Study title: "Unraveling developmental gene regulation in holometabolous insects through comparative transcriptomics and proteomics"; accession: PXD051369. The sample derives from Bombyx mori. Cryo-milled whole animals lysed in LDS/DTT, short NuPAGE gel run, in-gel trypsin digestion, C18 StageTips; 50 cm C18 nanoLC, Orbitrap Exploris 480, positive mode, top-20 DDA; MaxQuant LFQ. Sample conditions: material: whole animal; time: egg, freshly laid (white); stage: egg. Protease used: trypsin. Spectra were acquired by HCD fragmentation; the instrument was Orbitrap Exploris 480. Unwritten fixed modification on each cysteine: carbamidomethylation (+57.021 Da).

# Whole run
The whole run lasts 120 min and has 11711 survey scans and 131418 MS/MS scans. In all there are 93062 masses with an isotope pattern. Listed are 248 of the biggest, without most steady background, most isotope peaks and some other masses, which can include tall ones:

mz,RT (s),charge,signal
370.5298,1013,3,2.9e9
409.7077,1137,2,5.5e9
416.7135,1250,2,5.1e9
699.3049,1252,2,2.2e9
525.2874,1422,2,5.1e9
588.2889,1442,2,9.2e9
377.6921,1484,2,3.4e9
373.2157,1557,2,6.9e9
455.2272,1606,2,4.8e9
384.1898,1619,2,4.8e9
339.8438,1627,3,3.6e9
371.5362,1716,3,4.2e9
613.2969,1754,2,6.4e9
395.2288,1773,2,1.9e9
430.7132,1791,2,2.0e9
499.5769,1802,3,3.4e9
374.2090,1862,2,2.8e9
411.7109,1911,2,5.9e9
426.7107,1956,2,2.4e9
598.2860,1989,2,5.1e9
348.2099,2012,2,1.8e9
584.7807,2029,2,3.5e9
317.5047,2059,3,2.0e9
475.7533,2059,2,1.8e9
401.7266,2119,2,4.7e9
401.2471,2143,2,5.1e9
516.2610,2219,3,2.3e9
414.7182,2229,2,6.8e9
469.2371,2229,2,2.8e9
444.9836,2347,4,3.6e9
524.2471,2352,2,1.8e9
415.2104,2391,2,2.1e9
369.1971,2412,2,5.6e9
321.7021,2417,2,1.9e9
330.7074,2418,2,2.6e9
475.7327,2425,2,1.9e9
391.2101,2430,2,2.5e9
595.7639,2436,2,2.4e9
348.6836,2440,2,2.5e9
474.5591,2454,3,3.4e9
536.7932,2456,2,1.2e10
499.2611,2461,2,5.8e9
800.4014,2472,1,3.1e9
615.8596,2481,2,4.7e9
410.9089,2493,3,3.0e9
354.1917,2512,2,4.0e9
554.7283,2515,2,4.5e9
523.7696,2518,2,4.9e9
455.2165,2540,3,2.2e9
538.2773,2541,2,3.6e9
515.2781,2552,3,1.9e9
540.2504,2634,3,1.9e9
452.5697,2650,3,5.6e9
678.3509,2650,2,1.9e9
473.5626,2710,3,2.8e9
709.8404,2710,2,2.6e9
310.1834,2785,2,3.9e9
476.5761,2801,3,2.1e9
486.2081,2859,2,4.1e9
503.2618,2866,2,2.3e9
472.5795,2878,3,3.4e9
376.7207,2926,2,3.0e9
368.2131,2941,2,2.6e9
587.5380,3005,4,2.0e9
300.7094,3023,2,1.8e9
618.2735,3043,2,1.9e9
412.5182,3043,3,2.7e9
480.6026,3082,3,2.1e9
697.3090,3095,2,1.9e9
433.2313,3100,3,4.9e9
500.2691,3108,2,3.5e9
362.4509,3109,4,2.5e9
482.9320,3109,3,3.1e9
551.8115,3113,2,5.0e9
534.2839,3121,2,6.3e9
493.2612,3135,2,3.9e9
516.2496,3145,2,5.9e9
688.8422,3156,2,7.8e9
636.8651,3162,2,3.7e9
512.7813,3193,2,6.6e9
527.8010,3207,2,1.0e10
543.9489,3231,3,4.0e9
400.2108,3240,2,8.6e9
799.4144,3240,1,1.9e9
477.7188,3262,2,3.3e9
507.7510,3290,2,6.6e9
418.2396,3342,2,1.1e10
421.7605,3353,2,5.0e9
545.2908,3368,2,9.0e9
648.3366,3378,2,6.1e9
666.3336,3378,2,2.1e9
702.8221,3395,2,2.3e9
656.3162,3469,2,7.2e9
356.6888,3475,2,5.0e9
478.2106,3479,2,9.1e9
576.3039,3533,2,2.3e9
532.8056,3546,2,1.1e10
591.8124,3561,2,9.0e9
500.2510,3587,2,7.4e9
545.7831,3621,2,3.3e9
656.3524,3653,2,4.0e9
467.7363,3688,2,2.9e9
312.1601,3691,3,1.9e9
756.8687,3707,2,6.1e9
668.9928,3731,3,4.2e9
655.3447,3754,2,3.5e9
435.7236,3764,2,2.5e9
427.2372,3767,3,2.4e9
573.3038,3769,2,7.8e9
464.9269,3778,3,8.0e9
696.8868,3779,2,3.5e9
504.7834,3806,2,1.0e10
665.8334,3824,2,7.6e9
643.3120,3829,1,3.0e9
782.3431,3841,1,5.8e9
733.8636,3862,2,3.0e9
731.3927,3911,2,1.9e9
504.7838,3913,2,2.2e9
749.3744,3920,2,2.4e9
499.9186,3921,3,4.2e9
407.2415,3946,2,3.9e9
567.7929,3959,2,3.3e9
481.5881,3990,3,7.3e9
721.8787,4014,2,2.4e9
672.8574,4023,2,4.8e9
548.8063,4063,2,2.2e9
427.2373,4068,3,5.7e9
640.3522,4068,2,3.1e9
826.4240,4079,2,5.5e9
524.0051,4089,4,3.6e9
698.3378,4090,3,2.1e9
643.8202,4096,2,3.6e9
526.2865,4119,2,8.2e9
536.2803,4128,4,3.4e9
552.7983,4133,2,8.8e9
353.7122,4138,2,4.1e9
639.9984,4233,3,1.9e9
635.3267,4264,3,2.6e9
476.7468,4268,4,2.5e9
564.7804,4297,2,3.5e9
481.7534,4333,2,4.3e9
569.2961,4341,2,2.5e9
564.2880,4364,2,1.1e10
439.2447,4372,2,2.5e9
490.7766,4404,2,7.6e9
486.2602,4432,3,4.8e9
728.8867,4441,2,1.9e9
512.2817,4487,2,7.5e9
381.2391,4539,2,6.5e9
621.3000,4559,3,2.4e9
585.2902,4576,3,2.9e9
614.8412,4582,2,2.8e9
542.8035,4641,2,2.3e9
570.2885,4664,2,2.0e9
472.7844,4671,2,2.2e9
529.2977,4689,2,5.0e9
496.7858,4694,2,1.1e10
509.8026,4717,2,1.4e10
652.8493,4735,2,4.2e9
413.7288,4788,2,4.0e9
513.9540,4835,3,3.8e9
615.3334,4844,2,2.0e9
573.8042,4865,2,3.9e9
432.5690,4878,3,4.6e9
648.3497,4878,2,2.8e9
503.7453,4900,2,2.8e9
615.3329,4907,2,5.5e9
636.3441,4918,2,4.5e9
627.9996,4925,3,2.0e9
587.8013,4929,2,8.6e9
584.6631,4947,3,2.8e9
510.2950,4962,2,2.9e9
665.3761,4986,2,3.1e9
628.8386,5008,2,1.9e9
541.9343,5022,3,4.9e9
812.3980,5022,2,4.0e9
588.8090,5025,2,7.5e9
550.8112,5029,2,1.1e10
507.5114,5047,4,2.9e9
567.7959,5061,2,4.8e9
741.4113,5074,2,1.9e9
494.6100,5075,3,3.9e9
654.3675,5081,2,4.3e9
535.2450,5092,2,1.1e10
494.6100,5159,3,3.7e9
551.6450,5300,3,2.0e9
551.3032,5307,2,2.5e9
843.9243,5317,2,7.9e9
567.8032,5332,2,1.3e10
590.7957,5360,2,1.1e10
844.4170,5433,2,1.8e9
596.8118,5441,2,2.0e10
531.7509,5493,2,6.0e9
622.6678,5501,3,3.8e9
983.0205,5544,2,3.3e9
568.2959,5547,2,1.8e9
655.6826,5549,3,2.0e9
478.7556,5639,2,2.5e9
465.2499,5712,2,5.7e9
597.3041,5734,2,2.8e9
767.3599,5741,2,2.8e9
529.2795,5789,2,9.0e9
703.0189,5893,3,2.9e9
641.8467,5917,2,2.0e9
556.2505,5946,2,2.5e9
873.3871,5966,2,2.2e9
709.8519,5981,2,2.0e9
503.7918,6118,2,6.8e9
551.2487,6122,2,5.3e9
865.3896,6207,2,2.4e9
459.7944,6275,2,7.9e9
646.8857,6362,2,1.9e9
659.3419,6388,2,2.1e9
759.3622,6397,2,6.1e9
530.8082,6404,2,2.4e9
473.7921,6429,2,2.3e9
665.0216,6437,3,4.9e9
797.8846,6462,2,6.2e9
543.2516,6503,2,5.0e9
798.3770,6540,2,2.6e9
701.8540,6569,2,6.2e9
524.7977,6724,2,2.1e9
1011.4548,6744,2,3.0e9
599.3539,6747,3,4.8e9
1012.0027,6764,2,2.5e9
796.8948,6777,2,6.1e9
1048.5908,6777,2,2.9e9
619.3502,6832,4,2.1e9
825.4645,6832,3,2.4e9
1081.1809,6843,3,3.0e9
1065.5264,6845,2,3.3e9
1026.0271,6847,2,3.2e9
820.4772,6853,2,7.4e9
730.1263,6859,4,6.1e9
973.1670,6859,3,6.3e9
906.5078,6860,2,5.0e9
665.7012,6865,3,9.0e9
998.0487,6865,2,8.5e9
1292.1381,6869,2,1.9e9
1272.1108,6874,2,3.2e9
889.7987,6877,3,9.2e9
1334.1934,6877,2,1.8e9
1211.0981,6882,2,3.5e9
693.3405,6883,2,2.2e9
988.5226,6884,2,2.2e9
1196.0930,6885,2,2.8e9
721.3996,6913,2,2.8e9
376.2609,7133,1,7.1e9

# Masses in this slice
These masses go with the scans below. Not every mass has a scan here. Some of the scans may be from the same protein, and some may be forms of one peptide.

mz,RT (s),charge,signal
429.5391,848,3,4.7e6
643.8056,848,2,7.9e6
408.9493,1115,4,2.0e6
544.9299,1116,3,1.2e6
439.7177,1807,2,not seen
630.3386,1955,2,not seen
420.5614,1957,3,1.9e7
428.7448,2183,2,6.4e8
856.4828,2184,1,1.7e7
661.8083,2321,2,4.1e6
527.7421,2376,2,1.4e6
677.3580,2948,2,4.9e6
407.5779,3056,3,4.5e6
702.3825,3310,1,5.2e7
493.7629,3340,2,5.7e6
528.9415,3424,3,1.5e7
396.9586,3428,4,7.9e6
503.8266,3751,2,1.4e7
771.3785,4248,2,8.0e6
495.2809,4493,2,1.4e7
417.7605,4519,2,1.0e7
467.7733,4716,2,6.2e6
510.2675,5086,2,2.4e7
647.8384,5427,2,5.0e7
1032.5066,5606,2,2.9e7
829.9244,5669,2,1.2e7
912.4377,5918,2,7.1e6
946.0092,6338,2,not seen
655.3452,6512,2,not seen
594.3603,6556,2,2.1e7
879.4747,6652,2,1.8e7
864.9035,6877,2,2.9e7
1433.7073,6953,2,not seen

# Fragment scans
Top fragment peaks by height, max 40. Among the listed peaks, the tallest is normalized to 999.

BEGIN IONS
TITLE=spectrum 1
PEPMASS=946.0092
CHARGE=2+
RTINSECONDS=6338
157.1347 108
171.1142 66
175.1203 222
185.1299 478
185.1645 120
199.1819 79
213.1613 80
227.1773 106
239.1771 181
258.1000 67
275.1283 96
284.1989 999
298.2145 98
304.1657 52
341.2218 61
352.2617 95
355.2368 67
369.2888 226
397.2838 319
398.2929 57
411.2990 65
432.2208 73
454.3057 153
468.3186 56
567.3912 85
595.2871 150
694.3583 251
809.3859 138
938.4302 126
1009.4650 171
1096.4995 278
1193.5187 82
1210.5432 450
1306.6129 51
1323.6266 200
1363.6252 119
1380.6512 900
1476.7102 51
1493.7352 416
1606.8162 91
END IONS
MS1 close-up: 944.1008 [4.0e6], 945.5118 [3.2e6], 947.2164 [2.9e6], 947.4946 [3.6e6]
Sequences that fit: {"LAVILGLNSAEDVYQER selected as M+1": "99%"}
From: SAM domain-containing protein (A0A8R2G9B1)
Peaks accounted for: y1 at 175.1203 | y2 at 304.1657 | y3 at 432.2208 | y4 at 595.2871 | y5 at 694.3583 | y6 at 809.3859 | y7 at 938.4302 | y8 at 1009.4650 | y9 at 1096.4995 | y10 at 1210.5432 | y11 at 1323.6266 | y12 at 1380.6512 | y13 at 1493.7352 | y14 at 1606.8162 | b2 at 185.1299 | b3 at 284.1989 | b4 at 397.2838 | b6 at 567.3912 | y10-NH3 at 1193.5187 | y11-NH3 at 1306.6129 | y12-NH3 at 1363.6252 | y13-NH3 at 1476.7102 | a2 at 157.1347 | a4 at 369.2888 | int(AV) at 171.1142 | int(VI-CO) at 185.1645 | int(IL-CO) at 199.1819 | int(VI) at 213.1613 | int(IL) at 227.1773

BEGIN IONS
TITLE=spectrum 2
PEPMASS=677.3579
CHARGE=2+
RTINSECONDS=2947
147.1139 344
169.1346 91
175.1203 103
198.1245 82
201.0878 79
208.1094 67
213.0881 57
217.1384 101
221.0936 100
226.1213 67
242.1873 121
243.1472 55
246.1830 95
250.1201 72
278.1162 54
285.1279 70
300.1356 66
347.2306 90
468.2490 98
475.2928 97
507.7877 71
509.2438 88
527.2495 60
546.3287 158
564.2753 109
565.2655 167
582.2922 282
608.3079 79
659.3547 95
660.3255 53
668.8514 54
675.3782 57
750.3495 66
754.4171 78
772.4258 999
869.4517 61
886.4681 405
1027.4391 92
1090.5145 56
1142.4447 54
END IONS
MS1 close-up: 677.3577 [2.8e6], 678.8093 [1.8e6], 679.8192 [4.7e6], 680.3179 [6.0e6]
Sequences that fit: {"[Gln->pyro-Glu]-QDIKNPEAGATVK": "99%"}
From: RRM domain-containing protein (A0A8R2LUT6)
Peaks accounted for: y1 at 147.1139 | y2 at 246.1830 | y3 at 347.2306 | y5 at 475.2928 | y6 at 546.3287 | y7 at 675.3782 | y8 at 772.4258 | y9 at 886.4681 | y10²⁺ at 507.7877 | b4 at 468.2490 | b5 at 582.2922 | y8-H2O at 754.4171 | b5-NH3 at 565.2655 | b11-H2O at 1090.5145 | prec-NH3²⁺ at 668.8514 | int(EA) at 201.0878 | int(IK) at 242.1873 | int(KN) at 243.1472 | int(PEAGAT) at 527.2495

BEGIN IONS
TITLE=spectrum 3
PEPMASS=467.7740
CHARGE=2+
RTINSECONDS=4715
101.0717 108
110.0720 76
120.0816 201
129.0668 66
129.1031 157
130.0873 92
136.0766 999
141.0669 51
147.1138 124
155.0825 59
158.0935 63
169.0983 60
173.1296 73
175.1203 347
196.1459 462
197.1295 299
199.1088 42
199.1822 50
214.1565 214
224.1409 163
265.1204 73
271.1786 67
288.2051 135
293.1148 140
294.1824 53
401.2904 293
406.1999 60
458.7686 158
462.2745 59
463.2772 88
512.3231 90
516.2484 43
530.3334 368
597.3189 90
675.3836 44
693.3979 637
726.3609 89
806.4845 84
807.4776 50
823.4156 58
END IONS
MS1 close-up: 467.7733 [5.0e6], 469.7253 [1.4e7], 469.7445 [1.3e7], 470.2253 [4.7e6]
Sequences that fit: {"QLYELLR": "98%"}
From: SAM domain-containing protein (A0A8R2G9B1)
Peaks accounted for: y1 at 175.1203 | y2 at 288.2051 | y3 at 401.2904 | y4 at 530.3334 | y5 at 693.3979 | y6 at 806.4845 | y1-NH3 at 158.0935 | y2-NH3 at 271.1786 | y4-H2O at 512.3231 | y5-H2O at 675.3836 | b2-H2O at 224.1409 | b4-H2O at 516.2484 | a1 at 101.0717 | a2 at 214.1565 | prec-H2O²⁺ at 458.7686 | int(YE-CO) at 265.1204 | int(YE) at 293.1148 | int(LYE) at 406.1999 | Imm-Y at 136.0766

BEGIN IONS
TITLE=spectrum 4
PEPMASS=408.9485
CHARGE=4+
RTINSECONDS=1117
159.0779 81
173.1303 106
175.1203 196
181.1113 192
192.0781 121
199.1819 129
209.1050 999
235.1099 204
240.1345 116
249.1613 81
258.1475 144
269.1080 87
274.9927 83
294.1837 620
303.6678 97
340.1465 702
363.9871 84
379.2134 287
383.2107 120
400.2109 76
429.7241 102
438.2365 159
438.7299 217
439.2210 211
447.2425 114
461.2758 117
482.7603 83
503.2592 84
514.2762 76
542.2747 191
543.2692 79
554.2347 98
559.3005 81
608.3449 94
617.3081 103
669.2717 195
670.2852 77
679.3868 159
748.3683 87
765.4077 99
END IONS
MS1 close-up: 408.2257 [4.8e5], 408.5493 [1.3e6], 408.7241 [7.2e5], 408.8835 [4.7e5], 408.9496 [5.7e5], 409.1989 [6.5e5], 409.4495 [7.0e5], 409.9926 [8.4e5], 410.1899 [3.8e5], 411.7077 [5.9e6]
Sequences that fit: {"AHMVDDAQNNRPHK": "99%"}
From: RRM domain-containing protein (A0A8R2LUT6)
Peaks accounted for: y6²⁺ at 383.2107 | y7²⁺ at 447.2425 | y8²⁺ at 482.7603 | b2 at 209.1050 | b3 at 340.1465 | b6 at 669.2717 | y7-NH3²⁺ at 438.7299 | a2 at 181.1113 | int(HM) at 269.1080
Further peaks fit a co-eluting peptide: HAGIYQK/2 at m/z 408.72, with b4 at 379.2134 | y3 at 438.2365 | b5 at 542.2747 | y5 at 608.3449 | y6 at 679.3868

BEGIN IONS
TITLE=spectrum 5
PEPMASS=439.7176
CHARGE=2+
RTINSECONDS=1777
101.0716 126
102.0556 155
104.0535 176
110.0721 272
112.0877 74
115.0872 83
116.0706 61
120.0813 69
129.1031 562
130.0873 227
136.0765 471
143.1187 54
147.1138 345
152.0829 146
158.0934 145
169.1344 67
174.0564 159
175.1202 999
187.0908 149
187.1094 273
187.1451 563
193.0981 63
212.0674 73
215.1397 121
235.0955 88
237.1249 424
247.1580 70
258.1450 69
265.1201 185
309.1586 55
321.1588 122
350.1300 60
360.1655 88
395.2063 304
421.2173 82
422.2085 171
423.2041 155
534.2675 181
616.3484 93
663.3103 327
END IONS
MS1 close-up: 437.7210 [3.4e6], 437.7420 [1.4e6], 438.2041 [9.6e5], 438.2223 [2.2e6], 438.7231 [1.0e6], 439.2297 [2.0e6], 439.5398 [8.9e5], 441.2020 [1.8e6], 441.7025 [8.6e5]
Sequences that fit: {"MMAAVNNK": "90%"}
From: Target of rapamycin complex subunit lst8 (A0A8R2C904)
Peaks accounted for: y1 at 147.1138 | y6 at 616.3484 | y1-H2O at 129.1031 | y1-NH3 at 130.0873 | a2 at 235.0955 | Imm-M at 104.0535

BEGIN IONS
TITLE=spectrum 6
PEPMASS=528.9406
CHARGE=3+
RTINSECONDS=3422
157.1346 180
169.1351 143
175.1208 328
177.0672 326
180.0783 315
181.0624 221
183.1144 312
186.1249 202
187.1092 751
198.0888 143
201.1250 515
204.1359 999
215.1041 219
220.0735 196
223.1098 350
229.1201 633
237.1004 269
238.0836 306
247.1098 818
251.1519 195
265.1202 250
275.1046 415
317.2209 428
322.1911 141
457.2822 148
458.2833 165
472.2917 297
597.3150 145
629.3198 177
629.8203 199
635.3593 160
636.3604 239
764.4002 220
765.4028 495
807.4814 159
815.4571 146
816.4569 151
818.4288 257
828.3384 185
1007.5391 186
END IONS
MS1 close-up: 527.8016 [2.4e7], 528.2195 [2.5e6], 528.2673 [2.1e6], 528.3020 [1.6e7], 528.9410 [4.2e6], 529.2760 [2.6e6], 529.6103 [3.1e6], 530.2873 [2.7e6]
Sequences that fit: {"IDVSYTDHSHIIGK": "90%"}
From: SAM domain-containing protein (A0A8R2G9B1)
Peaks accounted for: y2 at 204.1359 | y3 at 317.2209 | y9 at 1007.5391 | y11²⁺ at 629.3198 | b2 at 229.1201 | y2-H2O at 186.1249 | y2-NH3 at 187.1092 | a2 at 201.1250 | y11²⁺ isotope at 629.8203

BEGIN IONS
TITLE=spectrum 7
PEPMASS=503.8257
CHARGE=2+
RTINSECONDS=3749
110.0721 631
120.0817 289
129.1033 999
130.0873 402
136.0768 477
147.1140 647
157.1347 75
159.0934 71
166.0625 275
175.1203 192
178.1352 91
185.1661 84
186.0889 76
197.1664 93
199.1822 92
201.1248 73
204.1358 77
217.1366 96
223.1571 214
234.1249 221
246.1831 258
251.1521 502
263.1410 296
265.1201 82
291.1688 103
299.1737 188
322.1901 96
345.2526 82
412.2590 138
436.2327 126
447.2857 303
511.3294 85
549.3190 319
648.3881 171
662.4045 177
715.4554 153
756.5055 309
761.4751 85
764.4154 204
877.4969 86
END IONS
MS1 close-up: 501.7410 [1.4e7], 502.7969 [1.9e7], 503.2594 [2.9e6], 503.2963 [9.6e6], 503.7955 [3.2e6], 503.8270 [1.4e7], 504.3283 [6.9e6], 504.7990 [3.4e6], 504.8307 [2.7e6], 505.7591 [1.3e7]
Sequences that fit: {"LHANLLVVK": "99%"}
From: SAM domain-containing protein (A0A8R2G9B1)
Peaks accounted for: y1 at 147.1140 | y2 at 246.1831 | y3 at 345.2526 | y7 at 756.5055 | y8²⁺ at 447.2857 | b2 at 251.1521 | b3 at 322.1901 | b4 at 436.2327 | b5 at 549.3190 | b6 at 662.4045 | b7 at 761.4751 | y1-H2O at 129.1033 | y1-NH3 at 130.0873 | a2 at 223.1571 | int(AN) at 186.0889 | int(ANL) at 299.1737 | int(ANLL) at 412.2590 | Imm-H at 110.0721

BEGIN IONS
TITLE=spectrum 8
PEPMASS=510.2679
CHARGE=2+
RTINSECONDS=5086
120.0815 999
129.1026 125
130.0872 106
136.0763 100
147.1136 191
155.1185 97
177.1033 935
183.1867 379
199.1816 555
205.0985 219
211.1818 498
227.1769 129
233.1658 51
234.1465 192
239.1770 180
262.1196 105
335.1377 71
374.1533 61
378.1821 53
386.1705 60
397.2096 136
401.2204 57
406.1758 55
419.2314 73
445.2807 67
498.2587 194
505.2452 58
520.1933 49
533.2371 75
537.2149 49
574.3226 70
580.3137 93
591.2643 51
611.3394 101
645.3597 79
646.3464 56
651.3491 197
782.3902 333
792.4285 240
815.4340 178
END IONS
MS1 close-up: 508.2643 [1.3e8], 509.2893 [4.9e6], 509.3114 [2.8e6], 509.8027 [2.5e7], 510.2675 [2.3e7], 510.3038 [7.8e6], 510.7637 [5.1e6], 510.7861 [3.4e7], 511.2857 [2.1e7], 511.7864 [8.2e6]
Sequences that fit: {"GFGFITYSK": "99%"}
From: RRM domain-containing protein (A0A8R2LUT6)
Peaks accounted for: y1 at 147.1136 | y2 at 234.1465 | y3 at 397.2096 | y4 at 498.2587 | y5 at 611.3394 | y7 at 815.4340 | b2 at 205.0985 | b3 at 262.1196 | y1-H2O at 129.1026 | y1-NH3 at 130.0872 | a2 at 177.1033 | int(GFIT) at 419.2314 | Imm-F at 120.0815 | Imm-Y at 136.0763
Further peaks fit a co-eluting peptide: LIFAENAIK/2 at m/z 509.80, with b2 at 227.1769 | b4 at 445.2807 | b5 at 574.3226 | y6 at 645.3597 | y7 at 792.4285

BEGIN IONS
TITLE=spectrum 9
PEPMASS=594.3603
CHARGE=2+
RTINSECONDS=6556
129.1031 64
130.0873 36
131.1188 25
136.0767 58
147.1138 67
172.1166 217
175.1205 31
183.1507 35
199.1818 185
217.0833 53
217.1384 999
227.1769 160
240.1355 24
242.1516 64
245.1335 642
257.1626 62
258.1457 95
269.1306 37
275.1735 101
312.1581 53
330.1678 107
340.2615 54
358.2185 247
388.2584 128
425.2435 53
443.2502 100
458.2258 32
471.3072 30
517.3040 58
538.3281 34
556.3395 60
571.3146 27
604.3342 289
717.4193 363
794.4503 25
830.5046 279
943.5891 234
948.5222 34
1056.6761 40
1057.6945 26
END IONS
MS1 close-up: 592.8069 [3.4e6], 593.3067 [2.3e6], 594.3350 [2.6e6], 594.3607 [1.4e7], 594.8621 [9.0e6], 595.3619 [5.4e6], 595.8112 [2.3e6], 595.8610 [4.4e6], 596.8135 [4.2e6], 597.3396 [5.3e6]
Sequences that fit: {"MLLLISELQK": "99%"}
From: SAM domain-containing protein (A0A8R2G9B1)
Peaks accounted for: y1 at 147.1138 | y2 at 275.1735 | y3 at 388.2584 | y4 at 517.3040 | y5 at 604.3342 | y6 at 717.4193 | y7 at 830.5046 | y8 at 943.5891 | y9 at 1056.6761 | b2 at 245.1335 | b3 at 358.2185 | b4 at 471.3072 | y1-H2O at 129.1031 | y1-NH3 at 130.0873 | y2-H2O at 257.1626 | y2-NH3 at 258.1457 | a2 at 217.1384 | int(LL-CO) at 199.1818 | int(SE) at 217.0833 | int(LL) at 227.1769 | int(LQ) at 242.1516 | int(ISE-H2O) at 312.1581 | int(ISE) at 330.1678 | int(LLL) at 340.2615 | int(LISE) at 443.2502 | int(SELQ) at 458.2258

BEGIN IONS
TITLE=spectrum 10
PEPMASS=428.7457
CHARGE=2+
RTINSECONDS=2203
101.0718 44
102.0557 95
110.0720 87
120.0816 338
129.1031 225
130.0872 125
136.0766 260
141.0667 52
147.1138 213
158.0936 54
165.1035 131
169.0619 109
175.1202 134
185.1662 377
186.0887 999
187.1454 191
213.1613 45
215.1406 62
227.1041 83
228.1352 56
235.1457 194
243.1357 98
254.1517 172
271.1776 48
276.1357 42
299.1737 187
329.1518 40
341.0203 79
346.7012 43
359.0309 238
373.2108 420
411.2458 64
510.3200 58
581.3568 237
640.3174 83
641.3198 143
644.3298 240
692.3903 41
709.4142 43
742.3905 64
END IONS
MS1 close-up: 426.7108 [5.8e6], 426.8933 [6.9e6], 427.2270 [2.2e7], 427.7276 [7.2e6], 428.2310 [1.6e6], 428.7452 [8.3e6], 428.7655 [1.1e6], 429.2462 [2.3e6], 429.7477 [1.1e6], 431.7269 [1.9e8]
Sequences that fit: {"FQAVHVR": "99%"}
From: CSD domain-containing protein (A0A8R1WNZ1)
Peaks accounted for: y1 at 175.1202 | y3 at 411.2458 | y4 at 510.3200 | y5 at 581.3568 | y6 at 709.4142 | b2 at 276.1357 | y1-NH3 at 158.0936 | y6-NH3 at 692.3903 | y6-NH3²⁺ at 346.7012 | Imm-Q at 101.0718 | Imm-H at 110.0720 | Imm-F at 120.0816

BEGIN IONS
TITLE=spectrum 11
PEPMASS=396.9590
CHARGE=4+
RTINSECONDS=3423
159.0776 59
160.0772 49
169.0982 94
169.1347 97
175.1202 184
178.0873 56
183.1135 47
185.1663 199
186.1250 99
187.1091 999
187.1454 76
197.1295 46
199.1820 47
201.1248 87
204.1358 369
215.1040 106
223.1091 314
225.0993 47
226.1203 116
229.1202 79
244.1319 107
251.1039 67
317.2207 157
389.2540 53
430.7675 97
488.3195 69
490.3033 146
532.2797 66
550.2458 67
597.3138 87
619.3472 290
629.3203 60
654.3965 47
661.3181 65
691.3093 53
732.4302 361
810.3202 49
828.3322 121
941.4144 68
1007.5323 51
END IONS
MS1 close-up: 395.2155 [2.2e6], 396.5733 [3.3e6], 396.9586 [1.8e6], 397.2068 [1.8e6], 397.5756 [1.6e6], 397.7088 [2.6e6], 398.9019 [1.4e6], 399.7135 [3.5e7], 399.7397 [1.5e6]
Same neutral mass as scan 6, in a different charge state and at about the same time. The peaks in common include that scan's b2, y2, y3, y9 and y11²⁺.
Sequences that fit: {"IDVSYTDHSHIIGK": "90%"}
From: SAM domain-containing protein (A0A8R2G9B1)
Peaks accounted for: y2 at 204.1358 | y3 at 317.2207 | y6 at 654.3965 | y9 at 1007.5323 | y11²⁺ at 629.3203 | b2 at 229.1202 | y2-H2O at 186.1250 | y2-NH3 at 187.1091 | b6-H2O at 661.3181 | a2 at 201.1248
Further peaks fit a co-eluting peptide: IVDKLETTLR/3 at m/z 396.58, with y1 at 175.1202 | y3 at 389.2540 | y4 at 490.3033 | y5 at 619.3472 | y6 at 732.4302

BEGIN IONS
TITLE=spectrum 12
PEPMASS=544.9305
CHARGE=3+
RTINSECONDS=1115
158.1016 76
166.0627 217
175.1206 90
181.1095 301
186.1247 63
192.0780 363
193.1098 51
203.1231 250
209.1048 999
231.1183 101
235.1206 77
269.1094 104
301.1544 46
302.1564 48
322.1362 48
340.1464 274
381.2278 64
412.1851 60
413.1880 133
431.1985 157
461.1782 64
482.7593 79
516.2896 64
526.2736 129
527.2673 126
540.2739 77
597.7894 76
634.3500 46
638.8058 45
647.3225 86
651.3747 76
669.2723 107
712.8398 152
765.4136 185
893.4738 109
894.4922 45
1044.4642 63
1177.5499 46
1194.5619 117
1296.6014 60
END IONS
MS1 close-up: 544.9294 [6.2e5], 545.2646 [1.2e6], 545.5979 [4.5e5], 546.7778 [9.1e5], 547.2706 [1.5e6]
Same neutral mass as scan 4, in a different charge state and at about the same time. Recurring here: scan 4's b2, b3, b6 and y8²⁺.
Sequences that fit: {"AHMVDDAQNNRPHK": "99%"}
From: RRM domain-containing protein (A0A8R2LUT6)
Peaks accounted for: y3 at 381.2278 | y5 at 651.3747 | y6 at 765.4136 | y7 at 893.4738 | y8²⁺ at 482.7593 | y9²⁺ at 540.2739 | y10 at 1194.5619 | y10²⁺ at 597.7894 | y11²⁺ at 647.3225 | y12²⁺ at 712.8398 | b2 at 209.1048 | b3 at 340.1464 | b6 at 669.2723 | y5-NH3 at 634.3500 | y10-NH3 at 1177.5499 | y11-NH3²⁺ at 638.8058 | b3-H2O at 322.1362 | a2 at 181.1095 | int(MV-CO) at 203.1231 | int(MV) at 231.1183 | int(PH) at 235.1206 | int(HM) at 269.1094

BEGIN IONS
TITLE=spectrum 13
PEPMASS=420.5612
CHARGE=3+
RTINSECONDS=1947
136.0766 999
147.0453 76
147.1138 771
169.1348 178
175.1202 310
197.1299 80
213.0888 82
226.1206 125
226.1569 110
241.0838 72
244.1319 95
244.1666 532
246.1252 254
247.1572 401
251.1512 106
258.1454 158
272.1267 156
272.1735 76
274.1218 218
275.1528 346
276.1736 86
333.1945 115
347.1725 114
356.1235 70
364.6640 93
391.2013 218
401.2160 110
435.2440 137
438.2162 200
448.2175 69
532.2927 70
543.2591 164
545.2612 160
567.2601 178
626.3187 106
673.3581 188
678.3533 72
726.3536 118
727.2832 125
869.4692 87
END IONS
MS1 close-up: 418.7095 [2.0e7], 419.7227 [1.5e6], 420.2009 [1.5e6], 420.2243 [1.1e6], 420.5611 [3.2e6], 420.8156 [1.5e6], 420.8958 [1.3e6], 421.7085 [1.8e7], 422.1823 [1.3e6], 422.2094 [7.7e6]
Sequences that fit: {"FKDPVKDGEPK": "99%"}
From: H(+)-transporting two-sector ATPase (100037424, A1E9B3)
Peaks accounted for: y1 at 147.1138 | y2 at 244.1666 | y5 at 545.2612 | y6 at 673.3581 | y8²⁺ at 435.2440 | b2 at 276.1736 | b3 at 391.2013 | y2-H2O at 226.1569 | int(PVKDGE) at 626.3187

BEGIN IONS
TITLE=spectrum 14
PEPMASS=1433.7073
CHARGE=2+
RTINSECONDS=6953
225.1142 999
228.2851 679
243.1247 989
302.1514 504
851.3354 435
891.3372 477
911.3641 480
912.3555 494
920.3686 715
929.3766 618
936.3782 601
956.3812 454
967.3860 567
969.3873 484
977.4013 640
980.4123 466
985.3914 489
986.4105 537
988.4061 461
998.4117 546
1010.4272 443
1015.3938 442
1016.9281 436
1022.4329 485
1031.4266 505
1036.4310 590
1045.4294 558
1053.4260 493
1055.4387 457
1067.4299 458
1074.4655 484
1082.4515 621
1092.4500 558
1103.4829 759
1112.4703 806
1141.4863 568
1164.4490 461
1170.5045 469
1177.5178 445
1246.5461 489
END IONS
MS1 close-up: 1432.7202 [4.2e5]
Sequences that fit: no reliable match

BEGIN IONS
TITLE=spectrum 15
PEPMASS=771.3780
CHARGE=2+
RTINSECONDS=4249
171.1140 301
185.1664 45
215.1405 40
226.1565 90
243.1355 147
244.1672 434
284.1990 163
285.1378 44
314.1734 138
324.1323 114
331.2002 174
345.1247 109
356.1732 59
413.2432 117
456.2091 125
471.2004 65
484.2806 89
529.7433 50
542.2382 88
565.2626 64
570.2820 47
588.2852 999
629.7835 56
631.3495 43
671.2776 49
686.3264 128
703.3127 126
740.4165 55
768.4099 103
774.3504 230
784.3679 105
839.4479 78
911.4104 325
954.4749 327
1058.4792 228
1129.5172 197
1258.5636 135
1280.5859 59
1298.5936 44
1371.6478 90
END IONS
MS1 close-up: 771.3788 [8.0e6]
Sequences that fit: {"AIDLYFTAGSAPCR": "60%"}
From: Uncharacterized protein (693114, A0A8R2M8T1), if the peptide is right
Peaks accounted for: y10 at 1129.5172 | y10²⁺ at 565.2626 | b4 at 413.2432

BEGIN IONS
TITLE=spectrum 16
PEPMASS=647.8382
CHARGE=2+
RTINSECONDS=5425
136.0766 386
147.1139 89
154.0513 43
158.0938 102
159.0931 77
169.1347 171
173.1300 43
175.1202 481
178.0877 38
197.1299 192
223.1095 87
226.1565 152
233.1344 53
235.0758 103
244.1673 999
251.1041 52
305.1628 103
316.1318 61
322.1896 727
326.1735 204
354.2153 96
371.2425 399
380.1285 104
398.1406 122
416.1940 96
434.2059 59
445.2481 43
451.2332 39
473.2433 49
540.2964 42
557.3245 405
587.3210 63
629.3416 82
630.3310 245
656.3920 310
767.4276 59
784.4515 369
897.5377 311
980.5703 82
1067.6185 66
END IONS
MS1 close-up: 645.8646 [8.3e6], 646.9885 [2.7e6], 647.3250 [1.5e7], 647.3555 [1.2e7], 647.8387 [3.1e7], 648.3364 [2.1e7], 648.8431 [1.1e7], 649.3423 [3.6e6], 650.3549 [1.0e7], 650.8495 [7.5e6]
Sequences that fit: {"YSM[Oxidation]LQVWPVR": "99%"}
From: H(+)-transporting two-sector ATPase (100037424, A1E9B3)
Peaks accounted for: y1 at 175.1202 | y3 at 371.2425 | y4 at 557.3245 | y5 at 656.3920 | y6 at 784.4515 | y7 at 897.5377 | b2 at 251.1041 | b3 at 398.1406 | y1-NH3 at 158.0938 | y3-NH3 at 354.2153 | y4-NH3 at 540.2964 | y6-NH3 at 767.4276 | y8-CH4SO at 980.5703 | b3-H2O at 380.1285 | a2 at 223.1095 | int(PV-CO) at 169.1347 | int(PV) at 197.1299 | int(SM[Oxidation]) at 235.0758 | Imm-Y at 136.0766 | Imm-W at 159.0931

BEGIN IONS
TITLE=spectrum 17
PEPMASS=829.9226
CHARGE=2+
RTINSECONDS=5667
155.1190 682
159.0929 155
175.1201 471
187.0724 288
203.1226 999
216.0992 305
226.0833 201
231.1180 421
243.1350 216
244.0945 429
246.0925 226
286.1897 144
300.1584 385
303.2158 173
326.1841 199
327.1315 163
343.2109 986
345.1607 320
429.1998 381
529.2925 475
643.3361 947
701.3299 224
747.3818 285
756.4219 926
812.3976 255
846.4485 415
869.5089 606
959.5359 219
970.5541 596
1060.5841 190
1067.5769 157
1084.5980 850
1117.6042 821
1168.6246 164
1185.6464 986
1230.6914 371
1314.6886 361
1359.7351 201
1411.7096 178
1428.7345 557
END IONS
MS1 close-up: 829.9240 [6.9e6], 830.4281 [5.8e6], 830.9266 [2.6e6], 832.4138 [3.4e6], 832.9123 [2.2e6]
Sequences that fit: {"VMNETNTLINWPAR": "99%"}
From: SAM domain-containing protein (A0A8R2G9B1)
Peaks accounted for: y1 at 175.1201 | y3 at 343.2109 | y4 at 529.2925 | y5 at 643.3361 | y6 at 756.4219 | y7 at 869.5089 | y8 at 970.5541 | y9 at 1084.5980 | y10 at 1185.6464 | y11 at 1314.6886 | y12 at 1428.7345 | b2 at 231.1180 | b3 at 345.1607 | y3-NH3 at 326.1841 | y9-NH3 at 1067.5769 | y10-NH3 at 1168.6246 | y12-NH3 at 1411.7096 | a2 at 203.1226 | int(TN) at 216.0992 | int(NE-H2O) at 226.0833 | int(NE) at 244.0945 | int(MN) at 246.0925 | Imm-W at 159.0929

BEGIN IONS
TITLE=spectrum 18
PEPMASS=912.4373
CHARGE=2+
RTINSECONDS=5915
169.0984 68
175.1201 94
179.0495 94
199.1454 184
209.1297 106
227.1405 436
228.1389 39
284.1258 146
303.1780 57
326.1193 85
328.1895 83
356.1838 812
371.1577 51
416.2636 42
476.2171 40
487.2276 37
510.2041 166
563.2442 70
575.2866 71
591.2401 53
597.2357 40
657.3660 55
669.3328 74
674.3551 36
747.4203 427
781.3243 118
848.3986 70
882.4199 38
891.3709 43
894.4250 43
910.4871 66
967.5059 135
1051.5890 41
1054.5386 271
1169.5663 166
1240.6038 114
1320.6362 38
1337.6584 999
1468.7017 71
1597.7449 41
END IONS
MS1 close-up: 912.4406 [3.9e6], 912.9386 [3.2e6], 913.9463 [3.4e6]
Sequences that fit: {"[Acetyl]-LAEMPADSGYPAYLGAR": "85%"}
From: H(+)-transporting two-sector ATPase (100037424, A1E9B3)
Peaks accounted for: y1 at 175.1201 | y3 at 303.1780 | y4 at 416.2636 | y7 at 747.4203 | y8 at 910.4871 | y9 at 967.5059 | y10 at 1054.5386 | y11 at 1169.5663 | y12 at 1240.6038 | y13 at 1337.6584 | y13²⁺ at 669.3328 | y14 at 1468.7017 | y15 at 1597.7449 | b2 at 227.1405 | b3 at 356.1838 | b4 at 487.2276 | y13-NH3 at 1320.6362 | b2-H2O at 209.1297 | a2 at 199.1454 | a3 at 328.1895 | int(PA) at 169.0984 | int(PAD) at 284.1258 | int(PADS) at 371.1577

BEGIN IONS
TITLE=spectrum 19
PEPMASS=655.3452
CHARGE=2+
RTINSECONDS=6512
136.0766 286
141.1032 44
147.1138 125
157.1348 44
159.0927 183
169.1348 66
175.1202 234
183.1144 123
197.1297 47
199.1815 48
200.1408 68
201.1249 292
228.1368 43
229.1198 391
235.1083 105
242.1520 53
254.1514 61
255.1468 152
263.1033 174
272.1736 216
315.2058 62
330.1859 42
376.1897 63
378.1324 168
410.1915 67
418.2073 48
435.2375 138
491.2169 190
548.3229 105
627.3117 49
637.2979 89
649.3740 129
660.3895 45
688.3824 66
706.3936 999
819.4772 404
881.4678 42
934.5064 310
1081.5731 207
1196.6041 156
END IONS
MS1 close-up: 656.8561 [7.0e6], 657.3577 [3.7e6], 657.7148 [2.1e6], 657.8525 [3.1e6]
Sequences that fit: {"LDFDIGTLYPR": "99%"}
From: Uncharacterized protein (693114, A0A8R2M8T1)
Peaks accounted for: y1 at 175.1202 | y2 at 272.1736 | y3 at 435.2375 | y4 at 548.3229 | y5 at 649.3740 | y6 at 706.3936 | y7 at 819.4772 | y8 at 934.5064 | y9 at 1081.5731 | y10 at 1196.6041 | b2 at 229.1198 | b3 at 376.1897 | b4 at 491.2169 | y2-NH3 at 255.1468 | y3-NH3 at 418.2073 | y6-H2O at 688.3824 | a2 at 201.1249 | int(DF-CO) at 235.1083 | int(DF) at 263.1033 | int(DFD) at 378.1324 | Imm-Y at 136.0766

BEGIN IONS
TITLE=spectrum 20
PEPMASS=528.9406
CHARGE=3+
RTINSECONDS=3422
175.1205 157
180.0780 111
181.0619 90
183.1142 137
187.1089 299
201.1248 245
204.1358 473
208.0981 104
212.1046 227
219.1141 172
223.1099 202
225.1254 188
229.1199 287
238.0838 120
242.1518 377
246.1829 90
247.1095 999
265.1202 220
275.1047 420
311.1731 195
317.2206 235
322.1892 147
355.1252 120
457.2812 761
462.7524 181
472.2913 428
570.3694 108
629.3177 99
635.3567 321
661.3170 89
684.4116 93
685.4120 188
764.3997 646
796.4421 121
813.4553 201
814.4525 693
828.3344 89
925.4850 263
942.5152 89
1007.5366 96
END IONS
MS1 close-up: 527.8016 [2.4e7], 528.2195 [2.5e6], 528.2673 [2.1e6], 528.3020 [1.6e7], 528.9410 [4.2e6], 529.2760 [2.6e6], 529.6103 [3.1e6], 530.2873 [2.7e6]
The same precursor as scan 6 and at about the same time. The peaks in common include scan 6's b2, y2, y3, y9 and y11²⁺.
Sequences that fit: {"IDVSYTDHSHIIGK": "90%"}
From: SAM domain-containing protein (A0A8R2G9B1)
Peaks accounted for: y2 at 204.1358 | y3 at 317.2206 | y9 at 1007.5366 | y11²⁺ at 629.3177 | b2 at 229.1199 | y2-NH3 at 187.1089 | a2 at 201.1248
Further peaks fit a co-eluting peptide: LQENLPNVK/2 at m/z 527.80, with b2 at 242.1518 | y2 at 246.1829 | y4 at 457.2812 | y5 at 570.3694 | y6 at 684.4116 | y7 at 813.4553

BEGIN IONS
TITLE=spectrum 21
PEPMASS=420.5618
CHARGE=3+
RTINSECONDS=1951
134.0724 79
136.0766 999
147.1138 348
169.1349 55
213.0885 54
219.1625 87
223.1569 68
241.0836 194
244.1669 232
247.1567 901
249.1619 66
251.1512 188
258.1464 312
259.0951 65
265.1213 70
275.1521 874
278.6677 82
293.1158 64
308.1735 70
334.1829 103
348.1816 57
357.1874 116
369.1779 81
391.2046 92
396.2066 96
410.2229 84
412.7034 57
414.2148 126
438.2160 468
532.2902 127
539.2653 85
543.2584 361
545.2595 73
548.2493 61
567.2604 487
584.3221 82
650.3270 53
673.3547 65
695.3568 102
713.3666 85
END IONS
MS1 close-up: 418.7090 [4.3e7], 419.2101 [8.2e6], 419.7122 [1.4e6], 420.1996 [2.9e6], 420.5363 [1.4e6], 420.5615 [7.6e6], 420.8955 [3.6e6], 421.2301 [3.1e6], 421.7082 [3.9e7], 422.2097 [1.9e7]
The same precursor as scan 13 and at about the same time. Shared peaks include that scan's y1, y2, y5 and y6.
Sequences that fit: {"FKDPVKDGEPK": "90%"}
From: H(+)-transporting two-sector ATPase (100037424, A1E9B3)
Peaks accounted for: y1 at 147.1138 | y2 at 244.1669 | y5 at 545.2595 | y6 at 673.3547

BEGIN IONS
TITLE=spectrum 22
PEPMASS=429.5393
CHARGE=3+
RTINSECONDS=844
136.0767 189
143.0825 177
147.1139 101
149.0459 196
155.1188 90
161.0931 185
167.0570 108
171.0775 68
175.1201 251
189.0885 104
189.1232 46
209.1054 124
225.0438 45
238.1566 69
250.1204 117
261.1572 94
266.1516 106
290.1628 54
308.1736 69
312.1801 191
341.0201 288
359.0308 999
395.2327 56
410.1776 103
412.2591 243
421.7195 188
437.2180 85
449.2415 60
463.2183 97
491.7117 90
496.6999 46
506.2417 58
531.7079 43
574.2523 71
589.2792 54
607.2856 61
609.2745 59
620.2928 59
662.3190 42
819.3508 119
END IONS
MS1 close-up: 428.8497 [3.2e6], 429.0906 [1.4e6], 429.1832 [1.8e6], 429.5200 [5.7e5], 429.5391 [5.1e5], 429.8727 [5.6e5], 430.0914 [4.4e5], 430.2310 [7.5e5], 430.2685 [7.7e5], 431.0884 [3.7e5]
Sequences that fit: {"HAVESTAQSDNK": "99%"}
From: H(+)-transporting two-sector ATPase (100037424, A1E9B3)
Peaks accounted for: y1 at 147.1139 | y2 at 261.1572 | y4 at 463.2183 | y6 at 662.3190 | b2 at 209.1054 | b3 at 308.1736 | b4 at 437.2180 | y5-NH3 at 574.2523 | b3-H2O at 290.1628 | b5-H2O at 506.2417 | b6-H2O at 607.2856

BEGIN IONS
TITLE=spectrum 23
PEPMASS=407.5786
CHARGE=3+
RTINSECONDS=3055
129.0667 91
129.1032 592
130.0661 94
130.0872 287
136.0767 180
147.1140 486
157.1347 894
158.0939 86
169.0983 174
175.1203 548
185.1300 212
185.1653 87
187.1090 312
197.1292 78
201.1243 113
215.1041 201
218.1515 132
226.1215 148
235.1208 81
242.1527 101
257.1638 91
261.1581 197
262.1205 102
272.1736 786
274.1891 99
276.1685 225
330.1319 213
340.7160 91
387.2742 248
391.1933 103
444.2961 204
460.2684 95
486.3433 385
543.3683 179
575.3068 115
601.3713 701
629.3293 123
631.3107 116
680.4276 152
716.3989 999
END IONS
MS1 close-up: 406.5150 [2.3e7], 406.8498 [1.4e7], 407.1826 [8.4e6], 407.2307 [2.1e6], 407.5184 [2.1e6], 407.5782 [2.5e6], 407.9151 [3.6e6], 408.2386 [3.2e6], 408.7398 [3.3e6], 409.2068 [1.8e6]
Sequences that fit: {"ALVEQHVAVVR": "99%"}
From: DNA ligase (A0A8R2R6P1)
Peaks accounted for: y1 at 175.1203 | y2 at 274.1891 | y4 at 444.2961 | y5 at 543.3683 | y6 at 680.4276 | y6²⁺ at 340.7160 | b2 at 185.1300 | y1-NH3 at 158.0939 | y2-NH3 at 257.1638 | a2 at 157.1347
Further peaks fit a co-eluting peptide: VDDVLVR/2 at m/z 408.24, with b2 at 215.1041 | b3 at 330.1319 | y3 at 387.2742 | y4 at 486.3433 | y5 at 601.3713 | y6 at 716.3989

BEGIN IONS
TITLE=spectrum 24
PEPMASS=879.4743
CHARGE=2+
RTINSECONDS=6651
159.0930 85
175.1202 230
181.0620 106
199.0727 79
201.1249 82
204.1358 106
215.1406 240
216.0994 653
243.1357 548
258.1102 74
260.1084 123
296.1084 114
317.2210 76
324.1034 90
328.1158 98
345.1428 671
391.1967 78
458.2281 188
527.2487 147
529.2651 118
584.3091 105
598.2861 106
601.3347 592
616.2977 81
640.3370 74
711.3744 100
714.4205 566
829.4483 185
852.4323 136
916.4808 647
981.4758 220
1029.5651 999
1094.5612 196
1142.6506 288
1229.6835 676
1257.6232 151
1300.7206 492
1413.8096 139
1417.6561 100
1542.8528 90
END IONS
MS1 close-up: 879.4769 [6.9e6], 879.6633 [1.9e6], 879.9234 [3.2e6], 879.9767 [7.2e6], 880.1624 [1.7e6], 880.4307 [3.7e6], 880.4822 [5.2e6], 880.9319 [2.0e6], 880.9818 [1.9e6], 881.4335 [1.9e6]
Sequences that fit: {"SQELASIISDIPLSER": "99%"}
From: SAM domain-containing protein (A0A8R2G9B1)
Peaks accounted for: y1 at 175.1202 | y3 at 391.1967 | y5 at 601.3347 | y6 at 714.4205 | y7 at 829.4483 | y8 at 916.4808 | y9 at 1029.5651 | y10 at 1142.6506 | y11 at 1229.6835 | y12 at 1300.7206 | y13 at 1413.8096 | y14 at 1542.8528 | b2 at 216.0994 | b3 at 345.1428 | b4 at 458.2281 | b5 at 529.2651 | b6 at 616.2977 | y5-NH3 at 584.3091 | b2-NH3 at 199.0727 | b3-NH3 at 328.1158 | b6-H2O at 598.2861 | b7-H2O at 711.3744 | int(SI) at 201.1249 | int(EL-CO) at 215.1406 | int(EL) at 243.1357 | int(QE) at 258.1102

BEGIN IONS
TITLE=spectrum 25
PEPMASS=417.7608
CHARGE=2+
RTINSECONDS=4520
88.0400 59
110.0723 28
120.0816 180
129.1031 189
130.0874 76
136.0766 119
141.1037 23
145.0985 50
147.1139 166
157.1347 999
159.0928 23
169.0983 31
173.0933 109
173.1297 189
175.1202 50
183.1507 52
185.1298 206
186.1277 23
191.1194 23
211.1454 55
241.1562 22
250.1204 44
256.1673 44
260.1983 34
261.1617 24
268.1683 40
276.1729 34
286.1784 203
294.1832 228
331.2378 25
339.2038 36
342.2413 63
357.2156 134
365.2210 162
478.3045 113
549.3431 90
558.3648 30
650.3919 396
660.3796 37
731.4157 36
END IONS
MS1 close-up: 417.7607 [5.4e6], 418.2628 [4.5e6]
Sequences that fit: {"AITALAFK": "99%"}
From: Target of rapamycin complex subunit lst8 (A0A8R2C904)
Peaks accounted for: y1 at 147.1139 | y2 at 294.1832 | y3 at 365.2210 | y4 at 478.3045 | y5 at 549.3431 | y6 at 650.3919 | b2 at 185.1298 | b3 at 286.1784 | b4 at 357.2156 | y1-H2O at 129.1031 | y1-NH3 at 130.0874 | y2-H2O at 276.1729 | b3-H2O at 268.1683 | b4-H2O at 339.2038 | a2 at 157.1347 | int(TA-CO) at 145.0985 | int(TA) at 173.0933 | int(ALA) at 256.1673 | Imm-F at 120.0816

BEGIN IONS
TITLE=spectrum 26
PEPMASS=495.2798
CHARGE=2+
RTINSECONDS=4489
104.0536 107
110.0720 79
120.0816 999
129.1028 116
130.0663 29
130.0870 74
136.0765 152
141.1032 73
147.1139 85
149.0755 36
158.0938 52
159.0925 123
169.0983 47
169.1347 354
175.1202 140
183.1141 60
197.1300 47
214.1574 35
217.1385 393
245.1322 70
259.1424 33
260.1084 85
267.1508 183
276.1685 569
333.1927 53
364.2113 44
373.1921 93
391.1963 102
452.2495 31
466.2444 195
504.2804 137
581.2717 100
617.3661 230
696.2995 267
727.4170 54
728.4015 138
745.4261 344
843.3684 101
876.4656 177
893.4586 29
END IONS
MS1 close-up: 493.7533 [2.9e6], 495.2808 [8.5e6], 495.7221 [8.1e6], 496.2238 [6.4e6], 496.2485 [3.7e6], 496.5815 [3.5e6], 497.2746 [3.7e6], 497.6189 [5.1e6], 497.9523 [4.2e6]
Sequences that fit: {"IMQLLDTR": "99%"}
From: SAM domain-containing protein (A0A8R2G9B1)
Peaks accounted for: y1 at 175.1202 | y2 at 276.1685 | y3 at 391.1963 | y4 at 504.2804 | y5 at 617.3661 | y6 at 745.4261 | y7 at 876.4656 | b2 at 245.1322 | b3 at 373.1921 | y1-NH3 at 158.0938 | y2-NH3 at 259.1424 | y6-H2O at 727.4170 | y6-NH3 at 728.4015 | y6-H2O²⁺ at 364.2113 | a2 at 217.1385 | int(MQ) at 260.1084 | Imm-M at 104.0536

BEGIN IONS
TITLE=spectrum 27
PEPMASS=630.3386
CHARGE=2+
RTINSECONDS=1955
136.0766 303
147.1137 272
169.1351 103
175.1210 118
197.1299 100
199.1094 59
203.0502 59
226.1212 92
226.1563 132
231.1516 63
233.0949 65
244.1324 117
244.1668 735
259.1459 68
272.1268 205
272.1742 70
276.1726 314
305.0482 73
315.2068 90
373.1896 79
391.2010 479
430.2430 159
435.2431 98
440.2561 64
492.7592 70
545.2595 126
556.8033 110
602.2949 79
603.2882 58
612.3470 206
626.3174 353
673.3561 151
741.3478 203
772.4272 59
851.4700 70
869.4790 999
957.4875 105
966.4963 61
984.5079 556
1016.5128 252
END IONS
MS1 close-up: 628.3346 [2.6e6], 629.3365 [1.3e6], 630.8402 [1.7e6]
The same neutral mass as scan 13, at another charge and at about the same time. Recurring here: that scan's b2, b3, y1, y2, y5, y6 and y8²⁺.
Sequences that fit: {"FKDPVKDGEPK": "99%"}
From: H(+)-transporting two-sector ATPase (100037424, A1E9B3)
Peaks accounted for: y1 at 147.1137 | y2 at 244.1668 | y5 at 545.2595 | y6 at 673.3561 | y7 at 772.4272 | y8 at 869.4790 | y8²⁺ at 435.2431 | y9 at 984.5079 | y9²⁺ at 492.7592 | y10²⁺ at 556.8033 | b2 at 276.1726 | b3 at 391.2010 | b9 at 1016.5128 | y2-H2O at 226.1563 | y8-H2O at 851.4700 | y9-H2O at 966.4963 | b2-NH3 at 259.1459 | b3-H2O at 373.1896 | int(PV-CO) at 169.1351 | int(PV) at 197.1299 | int(KD) at 244.1324 | int(KDPV) at 440.2561 | int(PVKDGE) at 626.3174

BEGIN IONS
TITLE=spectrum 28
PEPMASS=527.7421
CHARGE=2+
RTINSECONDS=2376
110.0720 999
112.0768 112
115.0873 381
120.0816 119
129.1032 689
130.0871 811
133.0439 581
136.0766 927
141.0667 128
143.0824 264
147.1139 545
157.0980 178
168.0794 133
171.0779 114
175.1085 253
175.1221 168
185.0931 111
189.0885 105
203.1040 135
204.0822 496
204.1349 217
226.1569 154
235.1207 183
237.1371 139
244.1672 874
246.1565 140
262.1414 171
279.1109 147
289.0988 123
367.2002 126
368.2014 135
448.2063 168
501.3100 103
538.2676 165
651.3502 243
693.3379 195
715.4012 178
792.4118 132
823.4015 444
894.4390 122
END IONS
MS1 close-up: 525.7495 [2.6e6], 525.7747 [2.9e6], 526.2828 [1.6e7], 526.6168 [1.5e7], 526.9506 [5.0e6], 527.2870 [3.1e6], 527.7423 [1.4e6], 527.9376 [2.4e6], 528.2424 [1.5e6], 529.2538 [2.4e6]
Sequences that fit: {"CAGDIYEAR": "90%"}
From: SAM domain-containing protein (A0A8R2G9B1)
Peaks accounted for: y1 at 175.1221 | y2 at 246.1565 | y4 at 538.2676 | y5 at 651.3502 | y7 at 823.4015 | y8 at 894.4390 | b3 at 289.0988 | a1 at 133.0439 | a2 at 204.0822 | Imm-Y at 136.0766

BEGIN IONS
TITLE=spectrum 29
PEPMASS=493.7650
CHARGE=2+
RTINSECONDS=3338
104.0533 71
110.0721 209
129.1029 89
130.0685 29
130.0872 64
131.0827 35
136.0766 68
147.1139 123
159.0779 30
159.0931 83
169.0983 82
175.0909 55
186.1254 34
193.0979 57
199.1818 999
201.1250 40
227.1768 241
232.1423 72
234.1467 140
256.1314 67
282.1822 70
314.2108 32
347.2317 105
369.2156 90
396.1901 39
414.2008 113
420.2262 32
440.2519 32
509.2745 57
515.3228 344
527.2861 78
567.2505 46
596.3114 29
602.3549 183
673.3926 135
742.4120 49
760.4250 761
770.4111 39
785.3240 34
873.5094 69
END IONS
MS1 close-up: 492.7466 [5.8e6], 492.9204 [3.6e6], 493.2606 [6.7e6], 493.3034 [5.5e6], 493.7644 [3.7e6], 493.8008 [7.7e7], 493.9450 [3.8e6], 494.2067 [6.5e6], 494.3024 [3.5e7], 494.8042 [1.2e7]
Sequences that fit: no confident match
Several fragments fit a peptide of similar m/z: LLSASPALSK/2 at m/z 493.80, with y1 at 147.1139 | b2 at 227.1768 | y2 at 234.1467 | y3 at 347.2317 | y5 at 515.3228 | y6 at 602.3549 | y7 at 673.3926 | y8 at 760.4250 | y9 at 873.5094

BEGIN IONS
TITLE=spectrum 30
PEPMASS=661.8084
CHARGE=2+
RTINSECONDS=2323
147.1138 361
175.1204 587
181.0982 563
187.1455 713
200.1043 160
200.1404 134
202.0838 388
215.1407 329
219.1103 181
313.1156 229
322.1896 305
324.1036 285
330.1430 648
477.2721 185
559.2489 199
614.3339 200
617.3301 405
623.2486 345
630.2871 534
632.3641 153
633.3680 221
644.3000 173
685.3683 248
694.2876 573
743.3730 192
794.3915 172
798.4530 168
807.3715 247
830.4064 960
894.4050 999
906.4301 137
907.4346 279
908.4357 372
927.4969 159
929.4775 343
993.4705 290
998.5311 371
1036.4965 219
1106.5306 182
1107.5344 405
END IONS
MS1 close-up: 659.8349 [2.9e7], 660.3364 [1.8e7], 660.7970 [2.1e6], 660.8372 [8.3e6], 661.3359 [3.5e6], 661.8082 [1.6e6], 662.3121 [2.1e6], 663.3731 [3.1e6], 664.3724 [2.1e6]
Sequences that fit: {"SNQVSIAGDM[Oxidation]ER": "99%"}
From: SAM domain-containing protein (A0A8R2G9B1)
Peaks accounted for: y1 at 175.1204 | y5 at 623.2486 | y6 at 694.2876 | y7 at 807.3715 | y8 at 894.4050 | y9 at 993.4705 | b2 at 202.0838 | b3 at 330.1430 | y5-CH4SO at 559.2489 | y6-CH4SO at 630.2871 | y7-CH4SO at 743.3730 | y8-CH4SO at 830.4064 | y9-CH4SO at 929.4775 | b3-NH3 at 313.1156

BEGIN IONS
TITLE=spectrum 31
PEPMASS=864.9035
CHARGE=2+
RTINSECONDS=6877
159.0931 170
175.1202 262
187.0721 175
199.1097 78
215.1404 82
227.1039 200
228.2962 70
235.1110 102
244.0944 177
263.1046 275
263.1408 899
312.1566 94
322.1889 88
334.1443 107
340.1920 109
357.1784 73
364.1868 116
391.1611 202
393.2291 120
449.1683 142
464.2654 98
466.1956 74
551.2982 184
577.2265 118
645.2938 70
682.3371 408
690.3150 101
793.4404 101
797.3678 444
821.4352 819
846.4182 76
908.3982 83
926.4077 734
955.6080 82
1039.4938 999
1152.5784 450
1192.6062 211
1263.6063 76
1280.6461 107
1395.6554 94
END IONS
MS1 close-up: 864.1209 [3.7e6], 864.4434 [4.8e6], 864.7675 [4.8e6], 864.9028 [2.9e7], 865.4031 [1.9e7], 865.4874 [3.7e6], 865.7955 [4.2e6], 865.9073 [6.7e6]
Sequences that fit: {"ADFDQLLEDMSAAFR": "99%"}
From: H(+)-transporting two-sector ATPase (100037424, A1E9B3)
Peaks accounted for: y1 at 175.1202 | y2 at 322.1889 | y3 at 393.2291 | y4 at 464.2654 | y5 at 551.2982 | y6 at 682.3371 | y7 at 797.3678 | y8 at 926.4077 | y9 at 1039.4938 | y10 at 1152.5784 | y11 at 1280.6461 | y12 at 1395.6554 | b2 at 187.0721 | b3 at 334.1443 | b4 at 449.1683 | b5 at 577.2265 | b6 at 690.3150 | y8-H2O at 908.3982 | y11-NH3 at 1263.6063 | int(DF-CO) at 235.1110 | int(DQ) at 244.0944 | int(DF) at 263.1046 | int(DQL) at 357.1784 | int(FDQ) at 391.1611

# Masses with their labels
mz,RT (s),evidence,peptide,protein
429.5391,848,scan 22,HAVESTAQSDNK,H(+)-transporting two-sector ATPase (A1E9B3)
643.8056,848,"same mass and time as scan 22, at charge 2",HAVESTAQSDNK,H(+)-transporting two-sector ATPase (A1E9B3)
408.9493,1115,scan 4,AHMVDDAQNNRPHK,RRM domain-containing protein (A0A8R2LUT6)
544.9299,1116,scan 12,AHMVDDAQNNRPHK,RRM domain-containing protein (A0A8R2LUT6)
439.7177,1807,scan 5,MMAAVNNK,Target of rapamycin complex subunit lst8 (A0A8R2C904)
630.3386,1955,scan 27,FKDPVKDGEPK,H(+)-transporting two-sector ATPase (A1E9B3)
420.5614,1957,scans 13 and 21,FKDPVKDGEPK,H(+)-transporting two-sector ATPase (A1E9B3)
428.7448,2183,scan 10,FQAVHVR,CSD domain-containing protein (A0A8R1WNZ1)
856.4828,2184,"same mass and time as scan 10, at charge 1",FQAVHVR,CSD domain-containing protein (A0A8R1WNZ1)
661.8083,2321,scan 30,SNQVSIAGDM[Oxidation]ER,SAM domain-containing protein (A0A8R2G9B1)
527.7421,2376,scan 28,CAGDIYEAR,SAM domain-containing protein (A0A8R2G9B1)
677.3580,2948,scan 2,[Gln->pyro-Glu]-QDIKNPEAGATVK,RRM domain-containing protein (A0A8R2LUT6)
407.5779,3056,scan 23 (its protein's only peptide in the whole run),ALVEQHVAVVR,DNA ligase (A0A8R2R6P1) (rests on one peptide)
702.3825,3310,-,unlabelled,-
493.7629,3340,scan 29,unlabelled,-
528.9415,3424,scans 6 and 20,IDVSYTDHSHIIGK,SAM domain-containing protein (A0A8R2G9B1)
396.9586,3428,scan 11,IDVSYTDHSHIIGK,SAM domain-containing protein (A0A8R2G9B1)
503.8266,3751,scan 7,LHANLLVVK,SAM domain-containing protein (A0A8R2G9B1)
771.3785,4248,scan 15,AIDLYFTAGSAPCR (uncertain),"Uncharacterized protein (A0A8R2M8T1), if the peptide is right"
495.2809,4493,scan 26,IMQLLDTR,SAM domain-containing protein (A0A8R2G9B1)
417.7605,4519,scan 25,AITALAFK,Target of rapamycin complex subunit lst8 (A0A8R2C904)
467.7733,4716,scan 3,QLYELLR,SAM domain-containing protein (A0A8R2G9B1)
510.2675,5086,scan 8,GFGFITYSK,RRM domain-containing protein (A0A8R2LUT6)
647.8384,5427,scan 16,YSM[Oxidation]LQVWPVR,H(+)-transporting two-sector ATPase (A1E9B3)
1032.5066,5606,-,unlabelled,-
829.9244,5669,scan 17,VMNETNTLINWPAR,SAM domain-containing protein (A0A8R2G9B1)
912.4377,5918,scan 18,[Acetyl]-LAEMPADSGYPAYLGAR,H(+)-transporting two-sector ATPase (A1E9B3)
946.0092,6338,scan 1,LAVILGLNSAEDVYQER selected as M+1,SAM domain-containing protein (A0A8R2G9B1)
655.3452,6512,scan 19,LDFDIGTLYPR,Uncharacterized protein (A0A8R2M8T1)
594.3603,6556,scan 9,MLLLISELQK,SAM domain-containing protein (A0A8R2G9B1)
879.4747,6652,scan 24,SQELASIISDIPLSER,SAM domain-containing protein (A0A8R2G9B1)
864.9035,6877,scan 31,ADFDQLLEDMSAAFR,H(+)-transporting two-sector ATPase (A1E9B3)
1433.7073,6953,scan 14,unlabelled,-

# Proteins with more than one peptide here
- Scans 1, 3, 6, 7, 9, 11, 17, 20, 24, 26, 28 and 30: 10 peptides of SAM domain-containing protein (A0A8R2G9B1). These scans cover residues 44-60, 89-102, 131-138, 146-159, 189-200, 256-264, 417-425, 624-639, 739-745 and 788-797 of its 831 residues.
- Scans 2, 4, 8 and 12: 3 peptides of RRM domain-containing protein (A0A8R2LUT6). These scans cover residues 59-81 and 96-108 of its 317 residues.
- Scans 5 and 25: 2 peptides of Target of rapamycin complex subunit lst8 (A0A8R2C904). These scans cover residues 202-209 and 321-328 of its 332 residues.
- Scans 13, 16, 18, 21, 22, 27 and 31: 5 peptides of H(+)-transporting two-sector ATPase (100037424, A1E9B3). These scans cover residues 203-212, 365-381, 553-564, 586-596 and 599-613 of its 617 residues.